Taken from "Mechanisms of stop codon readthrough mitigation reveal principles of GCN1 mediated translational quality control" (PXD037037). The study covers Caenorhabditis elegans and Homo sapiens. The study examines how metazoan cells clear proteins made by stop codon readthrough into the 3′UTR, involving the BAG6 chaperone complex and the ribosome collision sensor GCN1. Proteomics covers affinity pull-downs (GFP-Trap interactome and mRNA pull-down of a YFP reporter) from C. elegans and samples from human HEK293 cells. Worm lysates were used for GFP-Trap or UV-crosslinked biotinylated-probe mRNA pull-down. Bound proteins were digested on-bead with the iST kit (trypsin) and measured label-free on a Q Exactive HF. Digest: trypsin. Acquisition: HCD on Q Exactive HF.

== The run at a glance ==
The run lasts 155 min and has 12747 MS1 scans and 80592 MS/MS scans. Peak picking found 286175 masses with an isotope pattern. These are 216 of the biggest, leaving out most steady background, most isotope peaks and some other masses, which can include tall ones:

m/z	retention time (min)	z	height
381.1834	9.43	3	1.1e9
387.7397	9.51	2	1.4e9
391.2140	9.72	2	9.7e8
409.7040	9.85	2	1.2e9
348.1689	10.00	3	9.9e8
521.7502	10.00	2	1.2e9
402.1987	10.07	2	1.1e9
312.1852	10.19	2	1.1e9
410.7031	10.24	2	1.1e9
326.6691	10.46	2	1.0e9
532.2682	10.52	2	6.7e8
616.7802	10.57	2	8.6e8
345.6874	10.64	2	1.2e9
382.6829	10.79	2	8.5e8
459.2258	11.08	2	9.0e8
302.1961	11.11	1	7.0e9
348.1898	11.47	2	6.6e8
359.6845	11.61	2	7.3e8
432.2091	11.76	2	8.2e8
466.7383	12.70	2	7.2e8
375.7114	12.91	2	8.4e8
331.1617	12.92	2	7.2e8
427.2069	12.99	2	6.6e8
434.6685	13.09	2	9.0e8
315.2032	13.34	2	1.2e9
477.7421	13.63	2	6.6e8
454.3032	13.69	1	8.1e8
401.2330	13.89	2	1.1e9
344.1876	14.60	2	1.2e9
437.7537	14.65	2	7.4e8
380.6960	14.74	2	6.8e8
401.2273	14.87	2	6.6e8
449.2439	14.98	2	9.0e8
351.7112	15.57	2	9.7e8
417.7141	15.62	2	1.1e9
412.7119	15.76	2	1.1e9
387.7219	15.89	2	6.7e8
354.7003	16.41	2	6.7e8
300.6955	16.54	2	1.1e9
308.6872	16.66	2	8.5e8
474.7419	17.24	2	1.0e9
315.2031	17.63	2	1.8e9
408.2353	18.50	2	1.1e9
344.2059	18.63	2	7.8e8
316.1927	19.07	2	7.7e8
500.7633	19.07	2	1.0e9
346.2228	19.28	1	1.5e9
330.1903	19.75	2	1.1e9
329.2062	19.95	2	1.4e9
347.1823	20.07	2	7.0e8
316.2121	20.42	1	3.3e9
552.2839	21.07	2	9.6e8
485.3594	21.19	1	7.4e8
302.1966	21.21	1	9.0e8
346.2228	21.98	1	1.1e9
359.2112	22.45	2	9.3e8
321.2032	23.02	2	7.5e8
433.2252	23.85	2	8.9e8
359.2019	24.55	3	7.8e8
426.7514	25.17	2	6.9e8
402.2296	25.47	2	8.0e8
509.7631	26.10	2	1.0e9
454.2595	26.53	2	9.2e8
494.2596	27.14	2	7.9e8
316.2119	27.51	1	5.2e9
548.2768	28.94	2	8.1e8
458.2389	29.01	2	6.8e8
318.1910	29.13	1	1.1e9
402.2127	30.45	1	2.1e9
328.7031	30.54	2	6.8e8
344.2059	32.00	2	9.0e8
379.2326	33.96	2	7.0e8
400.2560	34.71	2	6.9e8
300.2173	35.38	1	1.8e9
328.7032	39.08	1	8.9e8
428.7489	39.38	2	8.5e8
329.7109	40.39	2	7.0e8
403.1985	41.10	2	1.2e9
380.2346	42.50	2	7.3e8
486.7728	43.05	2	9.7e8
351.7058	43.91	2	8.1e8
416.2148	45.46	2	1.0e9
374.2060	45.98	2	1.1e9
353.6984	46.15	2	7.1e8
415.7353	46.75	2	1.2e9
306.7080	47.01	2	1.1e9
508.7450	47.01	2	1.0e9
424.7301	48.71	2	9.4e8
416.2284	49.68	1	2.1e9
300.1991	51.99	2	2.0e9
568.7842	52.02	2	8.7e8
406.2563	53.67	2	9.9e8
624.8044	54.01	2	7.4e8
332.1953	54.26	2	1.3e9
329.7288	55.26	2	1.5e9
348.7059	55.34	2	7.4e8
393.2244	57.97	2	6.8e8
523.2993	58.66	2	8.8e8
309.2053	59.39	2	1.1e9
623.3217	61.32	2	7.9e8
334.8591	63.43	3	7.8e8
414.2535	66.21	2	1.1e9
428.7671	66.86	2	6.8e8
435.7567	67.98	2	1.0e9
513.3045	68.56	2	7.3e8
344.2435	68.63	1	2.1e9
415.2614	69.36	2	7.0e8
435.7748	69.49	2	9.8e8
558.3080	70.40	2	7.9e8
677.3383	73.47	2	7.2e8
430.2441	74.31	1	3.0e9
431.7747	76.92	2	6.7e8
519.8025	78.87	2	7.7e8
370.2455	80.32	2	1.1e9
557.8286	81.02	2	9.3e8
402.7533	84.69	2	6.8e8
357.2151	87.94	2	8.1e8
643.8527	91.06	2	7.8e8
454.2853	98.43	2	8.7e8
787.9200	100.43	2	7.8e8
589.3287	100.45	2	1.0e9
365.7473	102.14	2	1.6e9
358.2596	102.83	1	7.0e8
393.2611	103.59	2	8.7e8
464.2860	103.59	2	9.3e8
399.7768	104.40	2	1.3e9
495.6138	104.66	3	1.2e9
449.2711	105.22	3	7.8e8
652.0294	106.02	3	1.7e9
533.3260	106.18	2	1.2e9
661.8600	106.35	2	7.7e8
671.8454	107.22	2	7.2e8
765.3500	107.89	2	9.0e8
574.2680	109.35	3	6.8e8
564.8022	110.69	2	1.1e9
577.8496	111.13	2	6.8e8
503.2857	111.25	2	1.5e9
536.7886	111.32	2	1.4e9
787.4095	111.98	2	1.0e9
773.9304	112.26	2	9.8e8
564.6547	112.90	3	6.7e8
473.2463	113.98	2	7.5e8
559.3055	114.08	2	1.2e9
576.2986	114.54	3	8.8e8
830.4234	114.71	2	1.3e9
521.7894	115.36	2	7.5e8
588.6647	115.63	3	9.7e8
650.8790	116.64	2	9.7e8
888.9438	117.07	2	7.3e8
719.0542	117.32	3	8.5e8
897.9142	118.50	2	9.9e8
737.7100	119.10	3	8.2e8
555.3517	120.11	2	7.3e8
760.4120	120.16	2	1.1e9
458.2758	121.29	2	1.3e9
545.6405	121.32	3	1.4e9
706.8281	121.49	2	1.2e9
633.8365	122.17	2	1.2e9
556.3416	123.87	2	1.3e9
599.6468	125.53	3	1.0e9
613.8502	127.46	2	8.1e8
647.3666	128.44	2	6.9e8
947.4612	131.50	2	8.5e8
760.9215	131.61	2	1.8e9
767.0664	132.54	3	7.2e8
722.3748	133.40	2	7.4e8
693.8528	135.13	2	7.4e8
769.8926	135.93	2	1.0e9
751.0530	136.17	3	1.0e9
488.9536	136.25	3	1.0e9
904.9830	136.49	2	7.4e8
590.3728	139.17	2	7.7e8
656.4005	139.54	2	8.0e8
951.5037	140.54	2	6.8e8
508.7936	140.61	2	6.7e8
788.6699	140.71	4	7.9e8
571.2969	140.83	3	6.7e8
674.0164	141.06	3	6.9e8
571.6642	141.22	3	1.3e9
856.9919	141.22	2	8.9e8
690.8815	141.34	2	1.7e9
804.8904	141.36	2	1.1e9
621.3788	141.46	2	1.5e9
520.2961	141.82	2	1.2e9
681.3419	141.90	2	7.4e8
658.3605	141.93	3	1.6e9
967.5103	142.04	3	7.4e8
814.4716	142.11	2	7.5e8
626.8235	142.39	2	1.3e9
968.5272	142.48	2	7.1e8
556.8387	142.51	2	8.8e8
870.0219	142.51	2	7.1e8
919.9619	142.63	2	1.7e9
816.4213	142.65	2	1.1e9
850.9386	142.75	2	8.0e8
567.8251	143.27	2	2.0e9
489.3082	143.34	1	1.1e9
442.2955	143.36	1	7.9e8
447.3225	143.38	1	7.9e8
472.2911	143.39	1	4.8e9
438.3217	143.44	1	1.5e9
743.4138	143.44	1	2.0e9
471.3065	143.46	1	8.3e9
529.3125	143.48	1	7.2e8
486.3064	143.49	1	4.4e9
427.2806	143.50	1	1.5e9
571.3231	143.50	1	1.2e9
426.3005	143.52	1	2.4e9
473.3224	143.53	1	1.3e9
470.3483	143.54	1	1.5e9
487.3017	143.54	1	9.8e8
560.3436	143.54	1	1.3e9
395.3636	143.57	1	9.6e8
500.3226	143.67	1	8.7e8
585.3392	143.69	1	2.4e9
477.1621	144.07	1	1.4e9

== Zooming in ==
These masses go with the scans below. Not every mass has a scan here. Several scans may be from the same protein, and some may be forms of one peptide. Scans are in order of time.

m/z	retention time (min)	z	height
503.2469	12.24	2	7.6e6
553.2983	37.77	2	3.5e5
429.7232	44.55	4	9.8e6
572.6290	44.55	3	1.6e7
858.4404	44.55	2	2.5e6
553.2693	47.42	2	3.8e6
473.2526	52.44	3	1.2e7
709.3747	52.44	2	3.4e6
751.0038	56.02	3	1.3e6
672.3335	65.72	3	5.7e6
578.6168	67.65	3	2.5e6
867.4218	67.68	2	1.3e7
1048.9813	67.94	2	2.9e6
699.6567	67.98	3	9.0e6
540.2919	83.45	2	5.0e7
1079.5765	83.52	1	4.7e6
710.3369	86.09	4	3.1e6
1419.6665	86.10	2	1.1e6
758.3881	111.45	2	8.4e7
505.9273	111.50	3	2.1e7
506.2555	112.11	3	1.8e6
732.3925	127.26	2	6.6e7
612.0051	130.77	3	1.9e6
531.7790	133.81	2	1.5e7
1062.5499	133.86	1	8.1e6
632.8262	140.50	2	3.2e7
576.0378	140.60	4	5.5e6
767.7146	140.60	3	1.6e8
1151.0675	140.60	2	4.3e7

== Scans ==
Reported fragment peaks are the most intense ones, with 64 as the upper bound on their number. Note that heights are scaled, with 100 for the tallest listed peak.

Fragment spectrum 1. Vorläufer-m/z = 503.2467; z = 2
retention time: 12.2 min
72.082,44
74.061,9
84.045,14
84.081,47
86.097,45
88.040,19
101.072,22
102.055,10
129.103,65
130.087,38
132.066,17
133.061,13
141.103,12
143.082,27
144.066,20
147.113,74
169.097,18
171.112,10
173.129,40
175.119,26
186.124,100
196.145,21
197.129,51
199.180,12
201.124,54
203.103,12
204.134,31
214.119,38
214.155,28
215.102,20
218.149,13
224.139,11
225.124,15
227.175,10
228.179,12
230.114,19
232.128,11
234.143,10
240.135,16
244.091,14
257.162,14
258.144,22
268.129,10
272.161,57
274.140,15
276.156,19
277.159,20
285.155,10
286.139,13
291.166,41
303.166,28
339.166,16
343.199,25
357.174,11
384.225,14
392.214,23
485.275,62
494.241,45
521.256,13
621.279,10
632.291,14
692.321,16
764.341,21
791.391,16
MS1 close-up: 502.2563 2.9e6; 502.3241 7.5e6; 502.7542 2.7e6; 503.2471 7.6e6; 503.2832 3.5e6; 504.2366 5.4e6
Call: QLDQETSGK (near certain)
Protein: Myosin-4 (unc-54, P02566)
Fragment matches:
147.113  y1
204.134  y2
291.166  y3
392.214  y4
521.256  y5
764.341  y7
357.174  b3
129.103  y1-H2O
130.087  y1-NH3
186.124  y2-H2O
274.140  y3-NH3
632.291  y6-NH3
224.139  b2-H2O
225.124  b2-NH3
339.166  b3-H2O
101.072  a1
214.155  a2
494.241  precursor-H2O++
74.061  immonium T
84.045  immonium E-H2O
84.081  immonium K-NH3
86.097  immonium L/I
88.040  immonium D
102.055  immonium E

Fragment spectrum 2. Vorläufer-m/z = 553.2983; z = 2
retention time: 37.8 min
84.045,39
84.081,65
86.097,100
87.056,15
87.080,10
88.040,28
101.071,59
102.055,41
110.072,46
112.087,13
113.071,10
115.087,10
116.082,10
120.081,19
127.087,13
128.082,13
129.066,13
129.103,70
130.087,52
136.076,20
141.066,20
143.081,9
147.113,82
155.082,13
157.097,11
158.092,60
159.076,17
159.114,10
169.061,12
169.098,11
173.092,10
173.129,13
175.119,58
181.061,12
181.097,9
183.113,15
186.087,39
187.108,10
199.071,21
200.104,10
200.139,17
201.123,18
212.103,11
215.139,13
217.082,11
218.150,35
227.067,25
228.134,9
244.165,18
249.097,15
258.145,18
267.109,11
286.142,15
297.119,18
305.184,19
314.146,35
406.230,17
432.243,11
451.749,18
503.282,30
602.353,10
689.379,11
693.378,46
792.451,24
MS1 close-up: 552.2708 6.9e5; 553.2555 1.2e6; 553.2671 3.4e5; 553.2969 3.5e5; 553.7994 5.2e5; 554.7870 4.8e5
Call: NAQVSSLTSAK (near certain)
Protein: Myosin-4 (unc-54, P02566)
Fragment matches:
147.113  y1
218.150  y2
305.184  y3
406.230  y4
693.378  y7
792.451  y8
186.087  b2
314.146  b3
129.103  y1-H2O
130.087  y1-NH3
200.139  y2-H2O
201.123  y2-NH3
451.749  y9-H2O++
169.061  b2-NH3
297.119  b3-NH3
87.056  a1
158.092  a2
84.045  immonium Q-NH3
84.081  immonium K-NH3
86.097  immonium L/I
101.071  immonium Q

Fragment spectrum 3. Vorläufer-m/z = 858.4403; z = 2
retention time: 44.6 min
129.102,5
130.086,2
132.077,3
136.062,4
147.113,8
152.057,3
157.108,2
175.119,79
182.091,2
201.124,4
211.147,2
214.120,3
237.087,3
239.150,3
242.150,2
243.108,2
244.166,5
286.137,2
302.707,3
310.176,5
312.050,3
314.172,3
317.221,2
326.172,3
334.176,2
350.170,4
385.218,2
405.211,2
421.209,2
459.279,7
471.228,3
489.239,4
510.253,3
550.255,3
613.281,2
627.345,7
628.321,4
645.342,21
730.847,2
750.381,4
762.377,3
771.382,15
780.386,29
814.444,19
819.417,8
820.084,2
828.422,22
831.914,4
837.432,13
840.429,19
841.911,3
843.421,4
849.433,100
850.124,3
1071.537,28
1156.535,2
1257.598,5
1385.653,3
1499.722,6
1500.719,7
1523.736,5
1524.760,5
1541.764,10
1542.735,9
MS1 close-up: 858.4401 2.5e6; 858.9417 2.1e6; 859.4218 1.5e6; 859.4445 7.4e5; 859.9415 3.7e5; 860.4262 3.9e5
Call: VRELESELDGEQRR (near certain)
Protein: Myosin-4 (unc-54, P02566)
Fragment matches:
175.119  y1
459.279  y3
645.342  y5
730.847  y12++
385.218  b3
627.345  b5
843.421  b7
1071.537  b9
1257.598  b11
1385.653  b12
1541.764  b13
771.382  b13++
157.108  y1-H2O
628.321  y5-NH3
239.150  b2-NH3
1523.736  b13-H2O
762.377  b13-H2O++
849.433  precursor-H2O++
286.137  int. LDG
471.228  int. GEQR

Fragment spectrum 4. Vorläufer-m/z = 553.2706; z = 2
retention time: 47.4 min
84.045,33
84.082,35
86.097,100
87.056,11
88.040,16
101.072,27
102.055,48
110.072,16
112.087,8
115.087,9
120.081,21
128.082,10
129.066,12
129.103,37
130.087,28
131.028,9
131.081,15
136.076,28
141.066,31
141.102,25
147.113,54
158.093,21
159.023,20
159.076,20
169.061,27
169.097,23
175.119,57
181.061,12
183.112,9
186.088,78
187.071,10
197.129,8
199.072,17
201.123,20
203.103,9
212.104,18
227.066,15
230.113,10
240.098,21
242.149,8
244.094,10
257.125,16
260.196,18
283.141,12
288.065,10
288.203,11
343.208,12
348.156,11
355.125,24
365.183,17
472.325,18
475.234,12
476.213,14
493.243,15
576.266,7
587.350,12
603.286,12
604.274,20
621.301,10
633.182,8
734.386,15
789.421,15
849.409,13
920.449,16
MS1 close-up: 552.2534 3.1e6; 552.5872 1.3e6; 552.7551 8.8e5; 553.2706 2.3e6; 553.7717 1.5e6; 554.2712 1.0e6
Call: ANADIQQW[Dioxidation]K (very likely)
Protein: Myosin-4 (unc-54, P02566)
Fragment matches:
147.113  y1
365.183  y2
493.243  y3
621.301  y4
734.386  y5
849.409  y6
920.449  y7
186.088  b2
257.125  b3
129.103  y1-H2O
130.087  y1-NH3
348.156  y2-NH3
475.234  y3-H2O
476.213  y3-NH3
603.286  y4-H2O
604.274  y4-NH3
169.061  b2-NH3
240.098  b3-NH3
355.125  b4-NH3
158.093  a2
84.045  immonium Q-NH3
84.082  immonium K-NH3
86.097  immonium L/I
87.056  immonium N
88.040  immonium D
101.072  immonium Q

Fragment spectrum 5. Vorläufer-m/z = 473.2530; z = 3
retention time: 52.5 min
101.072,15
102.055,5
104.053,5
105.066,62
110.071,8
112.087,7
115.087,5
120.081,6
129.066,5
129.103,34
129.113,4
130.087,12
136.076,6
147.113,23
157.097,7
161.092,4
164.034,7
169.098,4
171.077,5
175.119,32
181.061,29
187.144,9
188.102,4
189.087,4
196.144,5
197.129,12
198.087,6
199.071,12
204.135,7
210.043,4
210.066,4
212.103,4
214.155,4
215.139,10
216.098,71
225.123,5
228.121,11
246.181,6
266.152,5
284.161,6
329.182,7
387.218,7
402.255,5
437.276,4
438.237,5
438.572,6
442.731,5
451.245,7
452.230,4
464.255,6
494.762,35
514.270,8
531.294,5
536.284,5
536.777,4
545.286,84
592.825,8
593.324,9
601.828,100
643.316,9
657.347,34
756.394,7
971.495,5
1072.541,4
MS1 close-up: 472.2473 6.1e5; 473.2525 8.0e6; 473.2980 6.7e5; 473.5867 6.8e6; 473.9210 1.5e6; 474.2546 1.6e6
Call: SQLTSQLEEARR (near certain)
Protein: Myosin-4 (unc-54, P02566)
Fragment matches:
175.119  y1
402.255  y3
531.294  y4
266.152  y4++
387.218  y6++
451.245  y7++
494.762  y8++
545.286  y9++
601.828  y10++
216.098  b2
329.182  b3
514.270  y4-NH3
643.316  y5-NH3
756.394  y6-NH3
442.731  y7-NH3++
971.495  y8-NH3
1072.541  y9-NH3
536.284  y9-H2O++
536.777  y9-NH3++
592.825  y10-H2O++
657.347  y11-NH3++
198.087  b2-H2O
199.071  b2-NH3
188.102  a2
161.092  int. TS-CO
171.077  int. TS-H2O
187.144  int. LT-CO
189.087  int. TS
197.129  int. LT-H2O
215.139  int. LT
101.072  immonium Q
102.055  immonium E
112.087  immonium R-NH3
129.113  immonium R
593.324  y10-H2O++ isotope

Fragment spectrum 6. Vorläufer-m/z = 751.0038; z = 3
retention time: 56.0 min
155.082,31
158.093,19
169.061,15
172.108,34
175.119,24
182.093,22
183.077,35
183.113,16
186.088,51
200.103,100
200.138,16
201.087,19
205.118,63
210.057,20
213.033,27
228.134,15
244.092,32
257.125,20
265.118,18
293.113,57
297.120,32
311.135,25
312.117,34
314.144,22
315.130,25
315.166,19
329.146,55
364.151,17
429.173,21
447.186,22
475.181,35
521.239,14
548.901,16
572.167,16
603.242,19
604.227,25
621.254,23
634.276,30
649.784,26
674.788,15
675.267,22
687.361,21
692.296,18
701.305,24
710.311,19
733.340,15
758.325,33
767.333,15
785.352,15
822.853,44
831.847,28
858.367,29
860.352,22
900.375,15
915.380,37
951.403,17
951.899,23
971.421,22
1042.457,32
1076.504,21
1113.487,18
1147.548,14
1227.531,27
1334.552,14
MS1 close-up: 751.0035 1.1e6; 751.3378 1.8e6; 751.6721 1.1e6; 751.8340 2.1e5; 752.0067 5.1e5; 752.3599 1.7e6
Call: QAEYEAADARDQANEANAQVS (very likely)
Protein: Myosin-4 (unc-54, P02566)
Fragment matches:
205.118  y2
200.103  b2
329.146  b3
621.254  b5
692.296  b6
674.788  b12++
710.311  b13++
767.333  b14++
831.847  b15++
315.166  y3-H2O
701.305  y7-NH3
182.093  b2-H2O
183.077  b2-NH3
311.135  b3-H2O
312.117  b3-NH3
475.181  b4-NH3
603.242  b5-H2O
604.227  b5-NH3
675.267  b6-NH3
758.325  b14-H2O++
822.853  b15-H2O++
858.367  b16-H2O++
951.403  b18-NH3++
172.108  a2
158.093  int. AN-CO
186.088  int. AN
200.138  int. QV-CO
201.087  int. AE
228.134  int. QV
244.092  int. DQ
257.125  int. ANA
265.118  int. EY-CO
293.113  int. EY
314.144  int. QAN
315.130  int. DQA
364.151  int. AEY
429.173  int. DQAN
951.899  b18-NH3++ isotope

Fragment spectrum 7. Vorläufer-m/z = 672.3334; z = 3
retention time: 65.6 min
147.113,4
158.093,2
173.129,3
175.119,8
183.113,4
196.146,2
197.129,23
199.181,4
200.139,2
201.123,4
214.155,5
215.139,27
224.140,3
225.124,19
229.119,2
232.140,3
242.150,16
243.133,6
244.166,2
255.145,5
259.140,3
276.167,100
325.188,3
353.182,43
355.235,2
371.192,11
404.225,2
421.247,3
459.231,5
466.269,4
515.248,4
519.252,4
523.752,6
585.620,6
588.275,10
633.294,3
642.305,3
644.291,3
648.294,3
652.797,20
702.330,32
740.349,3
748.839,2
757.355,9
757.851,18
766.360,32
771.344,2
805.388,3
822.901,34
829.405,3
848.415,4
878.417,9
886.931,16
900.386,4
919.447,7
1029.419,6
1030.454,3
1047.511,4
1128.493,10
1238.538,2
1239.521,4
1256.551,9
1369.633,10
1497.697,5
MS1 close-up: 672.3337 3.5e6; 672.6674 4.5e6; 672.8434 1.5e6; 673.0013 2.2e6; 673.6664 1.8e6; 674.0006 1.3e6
Call: ELQLQVEEEQRNGADTR (near certain)
Protein: Myosin-4 (unc-54, P02566)
Fragment matches:
175.119  y1
276.167  y2
519.252  y5
633.294  y6
459.231  y8++
523.752  y9++
588.275  y10++
652.797  y11++
702.330  y12++
766.360  y13++
822.901  y14++
886.931  y15++
243.133  b2
371.192  b3
158.093  y1-NH3
259.140  y2-NH3
757.355  y13-H2O++
757.851  y13-NH3++
878.417  y15-NH3++
225.124  b2-H2O
353.182  b3-H2O
466.269  b4-H2O
215.139  a2
201.123  int. VE-CO
214.155  int. LQ-CO
229.119  int. VE
242.150  int. LQ
355.235  int. LQL

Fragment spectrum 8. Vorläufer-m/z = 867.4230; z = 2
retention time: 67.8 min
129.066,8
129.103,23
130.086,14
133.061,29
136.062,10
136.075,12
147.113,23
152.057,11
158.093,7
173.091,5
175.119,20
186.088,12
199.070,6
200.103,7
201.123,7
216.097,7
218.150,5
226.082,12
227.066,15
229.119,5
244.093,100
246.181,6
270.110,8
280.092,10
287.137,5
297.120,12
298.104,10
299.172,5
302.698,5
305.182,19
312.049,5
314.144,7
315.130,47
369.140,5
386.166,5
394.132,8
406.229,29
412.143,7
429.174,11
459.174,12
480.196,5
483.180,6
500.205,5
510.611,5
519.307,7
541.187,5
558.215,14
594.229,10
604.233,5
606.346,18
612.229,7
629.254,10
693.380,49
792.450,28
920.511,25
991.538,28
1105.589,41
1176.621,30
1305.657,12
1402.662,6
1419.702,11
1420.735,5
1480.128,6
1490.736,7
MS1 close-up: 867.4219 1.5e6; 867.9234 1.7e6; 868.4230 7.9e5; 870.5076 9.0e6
Against scan 2, this peptide measures about 628.25 Da heavier. The peaks in common include scan 2's y1, y2, y3, y4, y7 and y8.
Call: DQANEANAQVSSLTSAK (near certain)
Protein: Myosin-4 (unc-54, P02566)
Fragment matches:
147.113  y1
218.150  y2
305.182  y3
406.229  y4
519.307  y5
606.346  y6
693.380  y7
792.450  y8
920.511  y9
991.538  y10
1105.589  y11
1176.621  y12
1305.657  y13
1419.702  y14
1490.736  y15
244.093  b2
315.130  b3
429.174  b4
558.215  b5
629.254  b6
129.103  y1-H2O
130.086  y1-NH3
201.123  y2-NH3
1402.662  y14-NH3
226.082  b2-H2O
227.066  b2-NH3
297.120  b3-H2O
298.104  b3-NH3
412.143  b4-NH3
541.187  b5-NH3
612.229  b6-NH3
216.097  a2
287.137  a3
158.093  int. AN-CO
186.088  int. AN
200.103  int. QA
299.172  int. AQV
314.144  int. QAN
386.166  int. ANEA

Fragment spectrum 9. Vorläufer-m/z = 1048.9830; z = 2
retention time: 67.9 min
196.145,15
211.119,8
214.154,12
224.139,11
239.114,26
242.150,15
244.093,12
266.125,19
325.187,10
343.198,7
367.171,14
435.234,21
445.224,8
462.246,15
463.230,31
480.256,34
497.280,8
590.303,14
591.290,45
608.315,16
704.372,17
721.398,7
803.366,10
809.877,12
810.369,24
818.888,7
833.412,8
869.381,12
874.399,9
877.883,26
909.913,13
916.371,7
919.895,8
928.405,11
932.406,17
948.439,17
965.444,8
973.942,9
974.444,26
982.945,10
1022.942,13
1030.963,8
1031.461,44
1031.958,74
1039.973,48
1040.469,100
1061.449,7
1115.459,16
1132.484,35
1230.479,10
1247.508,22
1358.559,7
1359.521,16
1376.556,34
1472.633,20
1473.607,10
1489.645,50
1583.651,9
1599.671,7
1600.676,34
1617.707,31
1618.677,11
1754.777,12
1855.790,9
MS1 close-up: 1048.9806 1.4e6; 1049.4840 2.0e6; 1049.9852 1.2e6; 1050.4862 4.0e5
Call: QLTHQLEDAEERADQAEN (near certain)
Protein: Myosin-4 (unc-54, P02566)
Fragment matches:
803.366  y7
932.406  y8
1061.449  y9
1132.484  y10
1247.508  y11
1376.556  y12
1489.645  y13
1617.707  y14
1754.777  y15
877.883  y15++
1855.790  y16
928.405  y16++
242.150  b2
343.198  b3
480.256  b4
608.315  b5
721.398  b6
818.888  b14++
982.945  b17++
244.093  y2-H2O
1115.459  y10-NH3
1230.479  y11-NH3
1358.559  y12-H2O
1359.521  y12-NH3
1599.671  y14-H2O
1600.676  y14-NH3
919.895  y16-NH3++
224.139  b2-H2O
325.187  b3-H2O
462.246  b4-H2O
463.230  b4-NH3
590.303  b5-H2O
591.290  b5-NH3
704.372  b6-NH3
833.412  b7-NH3
948.439  b8-NH3
809.877  b14-H2O++
810.369  b14-NH3++
874.399  b15-NH3++
909.913  b16-NH3++
973.942  b17-H2O++
974.444  b17-NH3++
214.154  a2
1039.973  precursor-H2O++
1040.469  precursor-NH3++
211.119  int. TH-CO
239.114  int. TH
266.125  int. HQ
367.171  int. THQ

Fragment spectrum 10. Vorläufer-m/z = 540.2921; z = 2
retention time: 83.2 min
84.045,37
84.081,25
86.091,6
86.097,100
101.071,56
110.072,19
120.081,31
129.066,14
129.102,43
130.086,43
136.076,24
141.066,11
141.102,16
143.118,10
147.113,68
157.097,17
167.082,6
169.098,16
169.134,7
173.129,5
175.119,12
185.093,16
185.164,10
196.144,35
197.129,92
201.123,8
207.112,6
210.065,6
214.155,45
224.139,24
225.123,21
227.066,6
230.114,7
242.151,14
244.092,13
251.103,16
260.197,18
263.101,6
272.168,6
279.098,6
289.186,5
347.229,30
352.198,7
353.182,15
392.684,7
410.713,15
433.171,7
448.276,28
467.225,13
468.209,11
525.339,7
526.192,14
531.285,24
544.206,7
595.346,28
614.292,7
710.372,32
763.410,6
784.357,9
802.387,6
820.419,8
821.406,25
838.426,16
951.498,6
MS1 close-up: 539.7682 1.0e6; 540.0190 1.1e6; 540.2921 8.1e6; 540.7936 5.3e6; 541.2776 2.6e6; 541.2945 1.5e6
Call: QLQDFTSLK (near certain)
Protein: Myosin-4 (unc-54, P02566)
Fragment matches:
147.113  y1
260.197  y2
347.229  y3
448.276  y4
595.346  y5
710.372  y6
838.426  y7
242.151  b2
129.102  y1-H2O
130.086  y1-NH3
820.419  y7-H2O
821.406  y7-NH3
410.713  y7-H2O++
224.139  b2-H2O
225.123  b2-NH3
352.198  b3-H2O
353.182  b3-NH3
467.225  b4-H2O
468.209  b4-NH3
614.292  b5-H2O
101.071  a1
214.155  a2
531.285  precursor-H2O++
173.129  int. SL-CO
201.123  int. SL
244.092  int. QD
263.101  int. DF
84.045  immonium Q-NH3
84.081  immonium K-NH3
86.097  immonium L/I
120.081  immonium F

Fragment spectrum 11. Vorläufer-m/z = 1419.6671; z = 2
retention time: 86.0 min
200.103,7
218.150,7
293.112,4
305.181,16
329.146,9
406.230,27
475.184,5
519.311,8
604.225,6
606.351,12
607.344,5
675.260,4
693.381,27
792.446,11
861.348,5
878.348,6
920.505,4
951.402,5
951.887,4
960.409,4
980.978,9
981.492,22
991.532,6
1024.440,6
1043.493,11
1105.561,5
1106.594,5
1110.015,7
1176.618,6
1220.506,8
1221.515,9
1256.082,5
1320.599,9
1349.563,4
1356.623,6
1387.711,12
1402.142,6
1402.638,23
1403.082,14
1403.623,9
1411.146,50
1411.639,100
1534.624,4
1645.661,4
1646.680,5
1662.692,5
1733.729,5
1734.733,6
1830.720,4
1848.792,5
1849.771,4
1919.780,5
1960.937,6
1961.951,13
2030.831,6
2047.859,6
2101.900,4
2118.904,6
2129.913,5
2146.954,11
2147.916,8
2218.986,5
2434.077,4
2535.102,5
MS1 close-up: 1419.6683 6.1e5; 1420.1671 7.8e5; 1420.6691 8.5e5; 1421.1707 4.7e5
Compared with scan 6, the neutral mass is about 587.33 Da heavier. Shared peaks include that scan's b2 and b3. Moved by the same mass: scan 6's y2 to 792.446 (y8 here).
Call: QAEYEAADARDQANEANAQVSSLTSAK (near certain)
Protein: Myosin-4 (unc-54, P02566)
Fragment matches:
218.150  y2
305.181  y3
406.230  y4
519.311  y5
606.351  y6
693.381  y7
792.446  y8
920.505  y9
991.532  y10
1176.618  y12
1960.937  y19
980.978  y19++
200.103  b2
329.146  b3
878.348  b8
1220.506  b11
1662.692  b15
1733.729  b16
475.184  b4-NH3
604.225  b5-NH3
675.260  b6-NH3
1645.661  b15-NH3
1830.720  b17-NH3
951.402  b18-NH3++
1411.146  precursor-NH3++
293.112  int. EY
1221.515  b11 isotope
1411.639  precursor-NH3++ isotope
1734.733  b16 isotope
1961.951  y19 isotope

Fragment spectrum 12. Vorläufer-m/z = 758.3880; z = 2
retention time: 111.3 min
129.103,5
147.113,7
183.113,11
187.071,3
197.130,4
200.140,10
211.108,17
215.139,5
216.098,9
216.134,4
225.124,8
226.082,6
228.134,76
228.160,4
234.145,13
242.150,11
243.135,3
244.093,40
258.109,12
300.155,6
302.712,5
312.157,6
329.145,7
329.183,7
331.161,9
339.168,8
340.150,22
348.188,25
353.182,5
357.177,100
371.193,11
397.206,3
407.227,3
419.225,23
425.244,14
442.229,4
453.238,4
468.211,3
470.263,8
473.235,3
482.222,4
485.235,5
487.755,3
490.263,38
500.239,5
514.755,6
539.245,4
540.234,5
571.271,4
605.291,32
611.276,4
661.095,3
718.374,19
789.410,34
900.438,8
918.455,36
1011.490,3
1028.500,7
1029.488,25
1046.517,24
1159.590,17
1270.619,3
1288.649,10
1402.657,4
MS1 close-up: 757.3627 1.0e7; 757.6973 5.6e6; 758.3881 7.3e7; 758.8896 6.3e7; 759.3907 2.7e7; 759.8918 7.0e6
Call: INELQEALDAANSK (near certain)
Protein: Myosin-4 (unc-54, P02566)
Fragment matches:
147.113  y1
234.145  y2
348.188  y3
419.225  y4
490.263  y5
605.291  y6
718.374  y7
789.410  y8
918.455  y9
1046.517  y10
1159.590  y11
1288.649  y12
228.134  b2
357.177  b3
470.263  b4
129.103  y1-H2O
216.134  y2-H2O
331.161  y3-NH3
473.235  y5-NH3
900.438  y9-H2O
1028.500  y10-H2O
1029.488  y10-NH3
514.755  y10-H2O++
1270.619  y12-H2O
211.108  b2-NH3
339.168  b3-H2O
340.150  b3-NH3
453.238  b4-NH3
200.140  a2
329.183  a3
187.071  int. DA
215.139  int. EL-CO
216.098  int. NE-CO
225.124  int. EL-H2O
226.082  int. NE-H2O
242.150  int. LQ
243.135  int. EL
244.093  int. NE
258.109  int. QE
300.155  int. ALD
329.145  int. QEA
353.182  int. ELQ-H2O
371.193  int. ELQ
442.229  int. LQEA
485.235  int. NELQ
500.239  int. ELQE

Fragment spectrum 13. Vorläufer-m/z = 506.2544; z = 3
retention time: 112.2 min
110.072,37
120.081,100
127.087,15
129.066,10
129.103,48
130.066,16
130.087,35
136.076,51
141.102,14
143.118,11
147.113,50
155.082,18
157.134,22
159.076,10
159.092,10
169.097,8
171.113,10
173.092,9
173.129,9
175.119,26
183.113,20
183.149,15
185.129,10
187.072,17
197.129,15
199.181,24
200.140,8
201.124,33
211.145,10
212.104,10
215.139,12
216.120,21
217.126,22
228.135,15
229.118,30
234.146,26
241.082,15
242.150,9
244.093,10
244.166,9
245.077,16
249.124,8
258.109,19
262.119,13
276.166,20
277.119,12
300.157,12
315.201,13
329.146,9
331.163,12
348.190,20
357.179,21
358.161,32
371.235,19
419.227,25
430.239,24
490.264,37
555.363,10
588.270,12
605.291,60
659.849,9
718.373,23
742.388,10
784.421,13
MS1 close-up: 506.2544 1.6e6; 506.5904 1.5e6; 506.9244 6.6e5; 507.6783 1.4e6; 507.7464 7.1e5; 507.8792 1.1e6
Compared with scan 12, the neutral mass is about 0.98 Da heavier. Recurring here: scan 12's y1, y2, y3, y4, y5, y6 and y7. Shifted by that mass: scan 12's b2 to 229.118, b3 to 358.161.
Call: IN[Deamidated]ELQEALDAANSK (likely) or INELQ[Deamidated]EALDAANSK (long shot)
The fragments leave the site open.
Protein: Myosin-4 (unc-54, P02566)
Fragment matches (first sequence):
147.113  y1
234.146  y2
348.190  y3
419.227  y4
490.264  y5
605.291  y6
718.373  y7
229.118  b2
358.161  b3
129.103  y1-H2O
130.087  y1-NH3
331.163  y3-NH3
588.270  y6-NH3
201.124  a2
258.109  int. DAA
300.157  int. ALD
329.146  int. QEA

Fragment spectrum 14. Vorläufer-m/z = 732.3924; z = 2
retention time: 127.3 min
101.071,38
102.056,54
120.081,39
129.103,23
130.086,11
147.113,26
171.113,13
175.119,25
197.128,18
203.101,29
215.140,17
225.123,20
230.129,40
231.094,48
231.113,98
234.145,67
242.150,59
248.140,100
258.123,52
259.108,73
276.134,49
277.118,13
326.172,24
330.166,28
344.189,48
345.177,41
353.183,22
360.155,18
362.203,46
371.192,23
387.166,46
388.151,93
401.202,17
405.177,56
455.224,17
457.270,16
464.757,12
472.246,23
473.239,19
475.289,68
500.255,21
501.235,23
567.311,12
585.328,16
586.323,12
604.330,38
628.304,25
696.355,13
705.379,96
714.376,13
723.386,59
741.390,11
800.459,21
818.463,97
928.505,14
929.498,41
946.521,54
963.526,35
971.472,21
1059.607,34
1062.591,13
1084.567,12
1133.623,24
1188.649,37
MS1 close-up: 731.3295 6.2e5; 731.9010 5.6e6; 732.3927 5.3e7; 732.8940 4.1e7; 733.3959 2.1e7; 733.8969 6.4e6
Call: QFELQLTELQSK (near certain)
Protein: Myosin-4 (unc-54, P02566)
Fragment matches:
147.113  y1
234.145  y2
362.203  y3
475.289  y4
604.330  y5
705.379  y6
818.463  y7
946.521  y8
1059.607  y9
1188.649  y10
276.134  b2
405.177  b3
129.103  y1-H2O
130.086  y1-NH3
345.177  y3-NH3
586.323  y5-H2O
800.459  y7-H2O
928.505  y8-H2O
929.498  y8-NH3
464.757  y8-H2O++
258.123  b2-H2O
259.108  b2-NH3
387.166  b3-H2O
388.151  b3-NH3
500.255  b4-H2O
501.235  b4-NH3
628.304  b5-H2O
741.390  b6-H2O
1084.567  b9-H2O
101.071  a1
248.140  a2
723.386  precursor-H2O++
197.128  int. LT-H2O
215.140  int. LT
242.150  int. LQ
277.118  int. FE
353.183  int. ELQ-H2O
371.192  int. ELQ
457.270  int. LTEL
102.056  immonium E
120.081  immonium F

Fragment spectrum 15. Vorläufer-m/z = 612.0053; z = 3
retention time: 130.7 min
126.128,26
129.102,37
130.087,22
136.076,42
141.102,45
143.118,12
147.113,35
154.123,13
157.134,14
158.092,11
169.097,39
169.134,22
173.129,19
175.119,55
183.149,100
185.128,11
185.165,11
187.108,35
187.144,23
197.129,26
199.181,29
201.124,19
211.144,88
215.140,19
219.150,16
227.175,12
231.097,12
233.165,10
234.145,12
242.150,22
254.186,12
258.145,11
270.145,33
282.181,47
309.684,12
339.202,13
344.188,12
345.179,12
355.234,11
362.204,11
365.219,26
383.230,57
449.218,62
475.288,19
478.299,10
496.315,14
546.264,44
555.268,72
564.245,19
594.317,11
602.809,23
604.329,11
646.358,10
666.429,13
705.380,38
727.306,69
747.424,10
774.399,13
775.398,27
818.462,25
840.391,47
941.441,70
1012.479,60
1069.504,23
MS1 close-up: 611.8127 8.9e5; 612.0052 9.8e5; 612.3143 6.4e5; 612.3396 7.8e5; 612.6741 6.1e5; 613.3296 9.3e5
Call: LAK[Carboxymethyl]QFELQLTELQSK (long shot)
Protein: Myosin-4 (unc-54, P02566), if the peptide is right
Fragment matches:
147.113  y1
234.145  y2
362.204  y3
475.288  y4
604.329  y5
705.380  y6
818.462  y7
185.128  b2
646.358  b5
775.398  b6
129.102  y1-H2O
130.087  y1-NH3
345.179  y3-NH3
157.134  a2

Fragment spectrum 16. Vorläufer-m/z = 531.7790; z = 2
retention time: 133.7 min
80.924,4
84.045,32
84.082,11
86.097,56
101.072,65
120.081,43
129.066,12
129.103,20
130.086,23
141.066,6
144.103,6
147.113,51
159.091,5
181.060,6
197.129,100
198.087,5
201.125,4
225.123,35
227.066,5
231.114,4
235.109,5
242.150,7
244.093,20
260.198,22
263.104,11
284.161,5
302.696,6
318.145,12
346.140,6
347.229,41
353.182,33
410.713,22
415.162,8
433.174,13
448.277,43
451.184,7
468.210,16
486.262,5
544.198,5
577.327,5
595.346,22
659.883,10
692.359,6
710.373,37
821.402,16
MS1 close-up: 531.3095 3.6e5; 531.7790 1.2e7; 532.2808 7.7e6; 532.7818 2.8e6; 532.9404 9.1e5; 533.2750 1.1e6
Against scan 10, this peptide measures about 17.03 Da lighter. Recurring here: that scan's y1, y2, y3, y4, y5 and y6. Moved by the same mass: scan 10's b2 to 225.123.
Call: [Gln->pyro-Glu]-QLQDFTSLK (near certain)
Protein: Myosin-4 (unc-54, P02566)
Fragment matches:
147.113  y1
260.198  y2
347.229  y3
448.277  y4
595.346  y5
710.373  y6
225.123  b2
353.182  b3
468.210  b4
129.103  y1-H2O
130.086  y1-NH3
692.359  y6-H2O
821.402  y7-NH3
410.713  y7-H2O++
451.184  b4-NH3
84.045  a1
197.129  a2
201.125  int. SL
235.109  int. DF-CO
242.150  int. LQ
244.093  int. QD
263.104  int. DF
84.082  immonium K-NH3
86.097  immonium L/I
101.072  immonium Q
120.081  immonium F

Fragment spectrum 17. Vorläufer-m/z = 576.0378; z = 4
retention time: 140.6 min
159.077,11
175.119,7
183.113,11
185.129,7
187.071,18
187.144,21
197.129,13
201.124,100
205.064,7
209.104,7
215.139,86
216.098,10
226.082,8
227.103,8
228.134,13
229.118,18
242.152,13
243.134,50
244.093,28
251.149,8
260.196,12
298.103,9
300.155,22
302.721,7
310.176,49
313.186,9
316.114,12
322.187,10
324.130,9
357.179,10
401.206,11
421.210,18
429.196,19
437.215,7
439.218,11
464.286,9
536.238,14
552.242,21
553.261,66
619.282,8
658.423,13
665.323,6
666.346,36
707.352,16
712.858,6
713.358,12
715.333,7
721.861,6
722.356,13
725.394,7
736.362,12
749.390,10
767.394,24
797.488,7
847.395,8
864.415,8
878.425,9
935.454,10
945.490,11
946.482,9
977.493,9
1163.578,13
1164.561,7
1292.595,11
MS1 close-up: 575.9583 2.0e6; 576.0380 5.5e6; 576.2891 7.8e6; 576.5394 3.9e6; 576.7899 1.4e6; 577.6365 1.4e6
Call: LEGEIQAIHADLDETLNEYK (very likely)
Protein: Myosin-4 (unc-54, P02566)
Fragment matches:
310.176  y2
439.218  y3
553.261  y4
666.346  y5
767.394  y6
243.134  b2
300.155  b3
429.196  b4
421.210  y3-H2O
536.238  y4-NH3
749.390  y6-H2O
878.425  y7-H2O
1292.595  y11-H2O
715.333  y12-H2O++
215.139  a2
401.206  a4
159.077  int. EG-CO
185.129  int. AI
187.071  int. EG
201.124  int. DL-CO
209.104  int. HA
216.098  int. NE-CO
226.082  int. NE-H2O
228.134  int. LN
229.118  int. DL
242.152  int. IQ
244.093  int. NE
251.149  int. IH
298.103  int. EGE-H2O
313.186  int. IQA
316.114  int. EGE
322.187  int. AIH
324.130  int. HAD
357.179  int. LNE
437.215  int. IHAD

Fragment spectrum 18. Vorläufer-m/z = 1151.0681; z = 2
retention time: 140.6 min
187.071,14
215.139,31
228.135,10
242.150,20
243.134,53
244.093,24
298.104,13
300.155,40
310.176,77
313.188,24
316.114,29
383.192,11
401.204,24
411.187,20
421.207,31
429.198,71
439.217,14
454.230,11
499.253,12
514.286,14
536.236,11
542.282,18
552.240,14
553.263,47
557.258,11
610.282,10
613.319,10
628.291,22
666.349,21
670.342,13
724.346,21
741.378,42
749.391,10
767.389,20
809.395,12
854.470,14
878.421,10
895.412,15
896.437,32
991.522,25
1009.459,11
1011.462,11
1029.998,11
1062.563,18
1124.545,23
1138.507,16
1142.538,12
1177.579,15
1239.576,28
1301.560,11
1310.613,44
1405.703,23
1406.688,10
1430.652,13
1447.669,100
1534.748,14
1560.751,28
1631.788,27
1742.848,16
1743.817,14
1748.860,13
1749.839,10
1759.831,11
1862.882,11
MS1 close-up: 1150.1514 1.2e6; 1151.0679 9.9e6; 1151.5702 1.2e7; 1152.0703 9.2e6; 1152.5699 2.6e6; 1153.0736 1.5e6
Same neutral mass as scan 17, in a different charge state and at about the same time. The peaks in common include that scan's b2, b3, b4, y2, y3, y4, y5 and y6.
Call: LEGEIQAIHADLDETLNEYK (near certain)
Protein: Myosin-4 (unc-54, P02566)
Fragment matches:
310.176  y2
439.217  y3
553.263  y4
666.349  y5
767.389  y6
896.437  y7
1011.462  y8
1124.545  y9
1239.576  y10
1310.613  y11
1447.669  y12
724.346  y12++
1560.751  y13
1631.788  y14
1759.831  y15
1029.998  y18++
243.134  b2
300.155  b3
429.198  b4
542.282  b5
670.342  b6
741.378  b7
854.470  b8
991.522  b9
1062.563  b10
1177.579  b11
1405.703  b13
1534.748  b14
1748.860  b16
421.207  y3-H2O
536.236  y4-NH3
749.391  y6-H2O
878.421  y7-H2O
1430.652  y12-NH3
411.187  b4-H2O
809.395  b15-H2O++
215.139  a2
401.204  a4
514.286  a5
1142.538  precursor-NH3++
187.071  int. EG
228.135  int. LN
242.150  int. IQ
244.093  int. NE
298.104  int. EGE-H2O
313.188  int. IQA
316.114  int. EGE

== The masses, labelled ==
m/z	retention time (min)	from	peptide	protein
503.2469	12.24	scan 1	QLDQETSGK	unc-54
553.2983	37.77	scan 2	NAQVSSLTSAK	unc-54
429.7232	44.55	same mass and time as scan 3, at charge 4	VRELESELDGEQRR	unc-54
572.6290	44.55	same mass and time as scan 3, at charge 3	VRELESELDGEQRR	unc-54
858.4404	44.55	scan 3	VRELESELDGEQRR	unc-54
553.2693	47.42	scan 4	ANADIQQW[Dioxidation]K	unc-54
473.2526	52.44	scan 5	SQLTSQLEEARR	unc-54
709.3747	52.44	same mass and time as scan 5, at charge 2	SQLTSQLEEARR	unc-54
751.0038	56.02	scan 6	QAEYEAADARDQANEANAQVS	unc-54
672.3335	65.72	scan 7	ELQLQVEEEQRNGADTR	unc-54
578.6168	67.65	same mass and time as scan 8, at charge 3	DQANEANAQVSSLTSAK	unc-54
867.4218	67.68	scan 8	DQANEANAQVSSLTSAK	unc-54
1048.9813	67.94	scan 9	QLTHQLEDAEERADQAEN	unc-54
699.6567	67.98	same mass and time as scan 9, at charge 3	QLTHQLEDAEERADQAEN	unc-54
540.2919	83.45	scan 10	QLQDFTSLK	unc-54
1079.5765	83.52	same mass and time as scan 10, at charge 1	QLQDFTSLK	unc-54
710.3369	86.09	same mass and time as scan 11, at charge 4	QAEYEAADARDQANEANAQVSSLTSAK	unc-54
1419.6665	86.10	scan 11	QAEYEAADARDQANEANAQVSSLTSAK	unc-54
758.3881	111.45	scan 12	INELQEALDAANSK	unc-54
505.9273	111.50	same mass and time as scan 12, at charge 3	INELQEALDAANSK	unc-54
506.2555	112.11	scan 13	IN[Deamidated]ELQEALDAANSK (site uncertain)	unc-54
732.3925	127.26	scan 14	QFELQLTELQSK	unc-54
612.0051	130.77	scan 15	LAK[Carboxymethyl]QFELQLTELQSK (only a guess)	unc-54, if the peptide is right
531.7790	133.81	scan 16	[Gln->pyro-Glu]-QLQDFTSLK	unc-54
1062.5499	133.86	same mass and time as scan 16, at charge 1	[Gln->pyro-Glu]-QLQDFTSLK	unc-54
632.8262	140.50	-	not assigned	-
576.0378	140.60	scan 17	LEGEIQAIHADLDETLNEYK	unc-54
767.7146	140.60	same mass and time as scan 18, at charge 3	LEGEIQAIHADLDETLNEYK	unc-54
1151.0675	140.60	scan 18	LEGEIQAIHADLDETLNEYK	unc-54

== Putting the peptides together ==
- Scans 1, 2, 3, 4, 5, 6, 7, 8, 9, 10, 11, 12, 13, 14, 16, 17 and 18: 14 peptides of Myosin-4 (unc-54, P02566). These scans cover residues 1243-1251, 1260-1271, 1278-1286, 1315-1326, 1373-1381, 1406-1419, 1661-1677, 1710-1736, 1739-1758, 1828-1841 and 1907-1924 of its 1963 residues. Scan 15 may belong here too.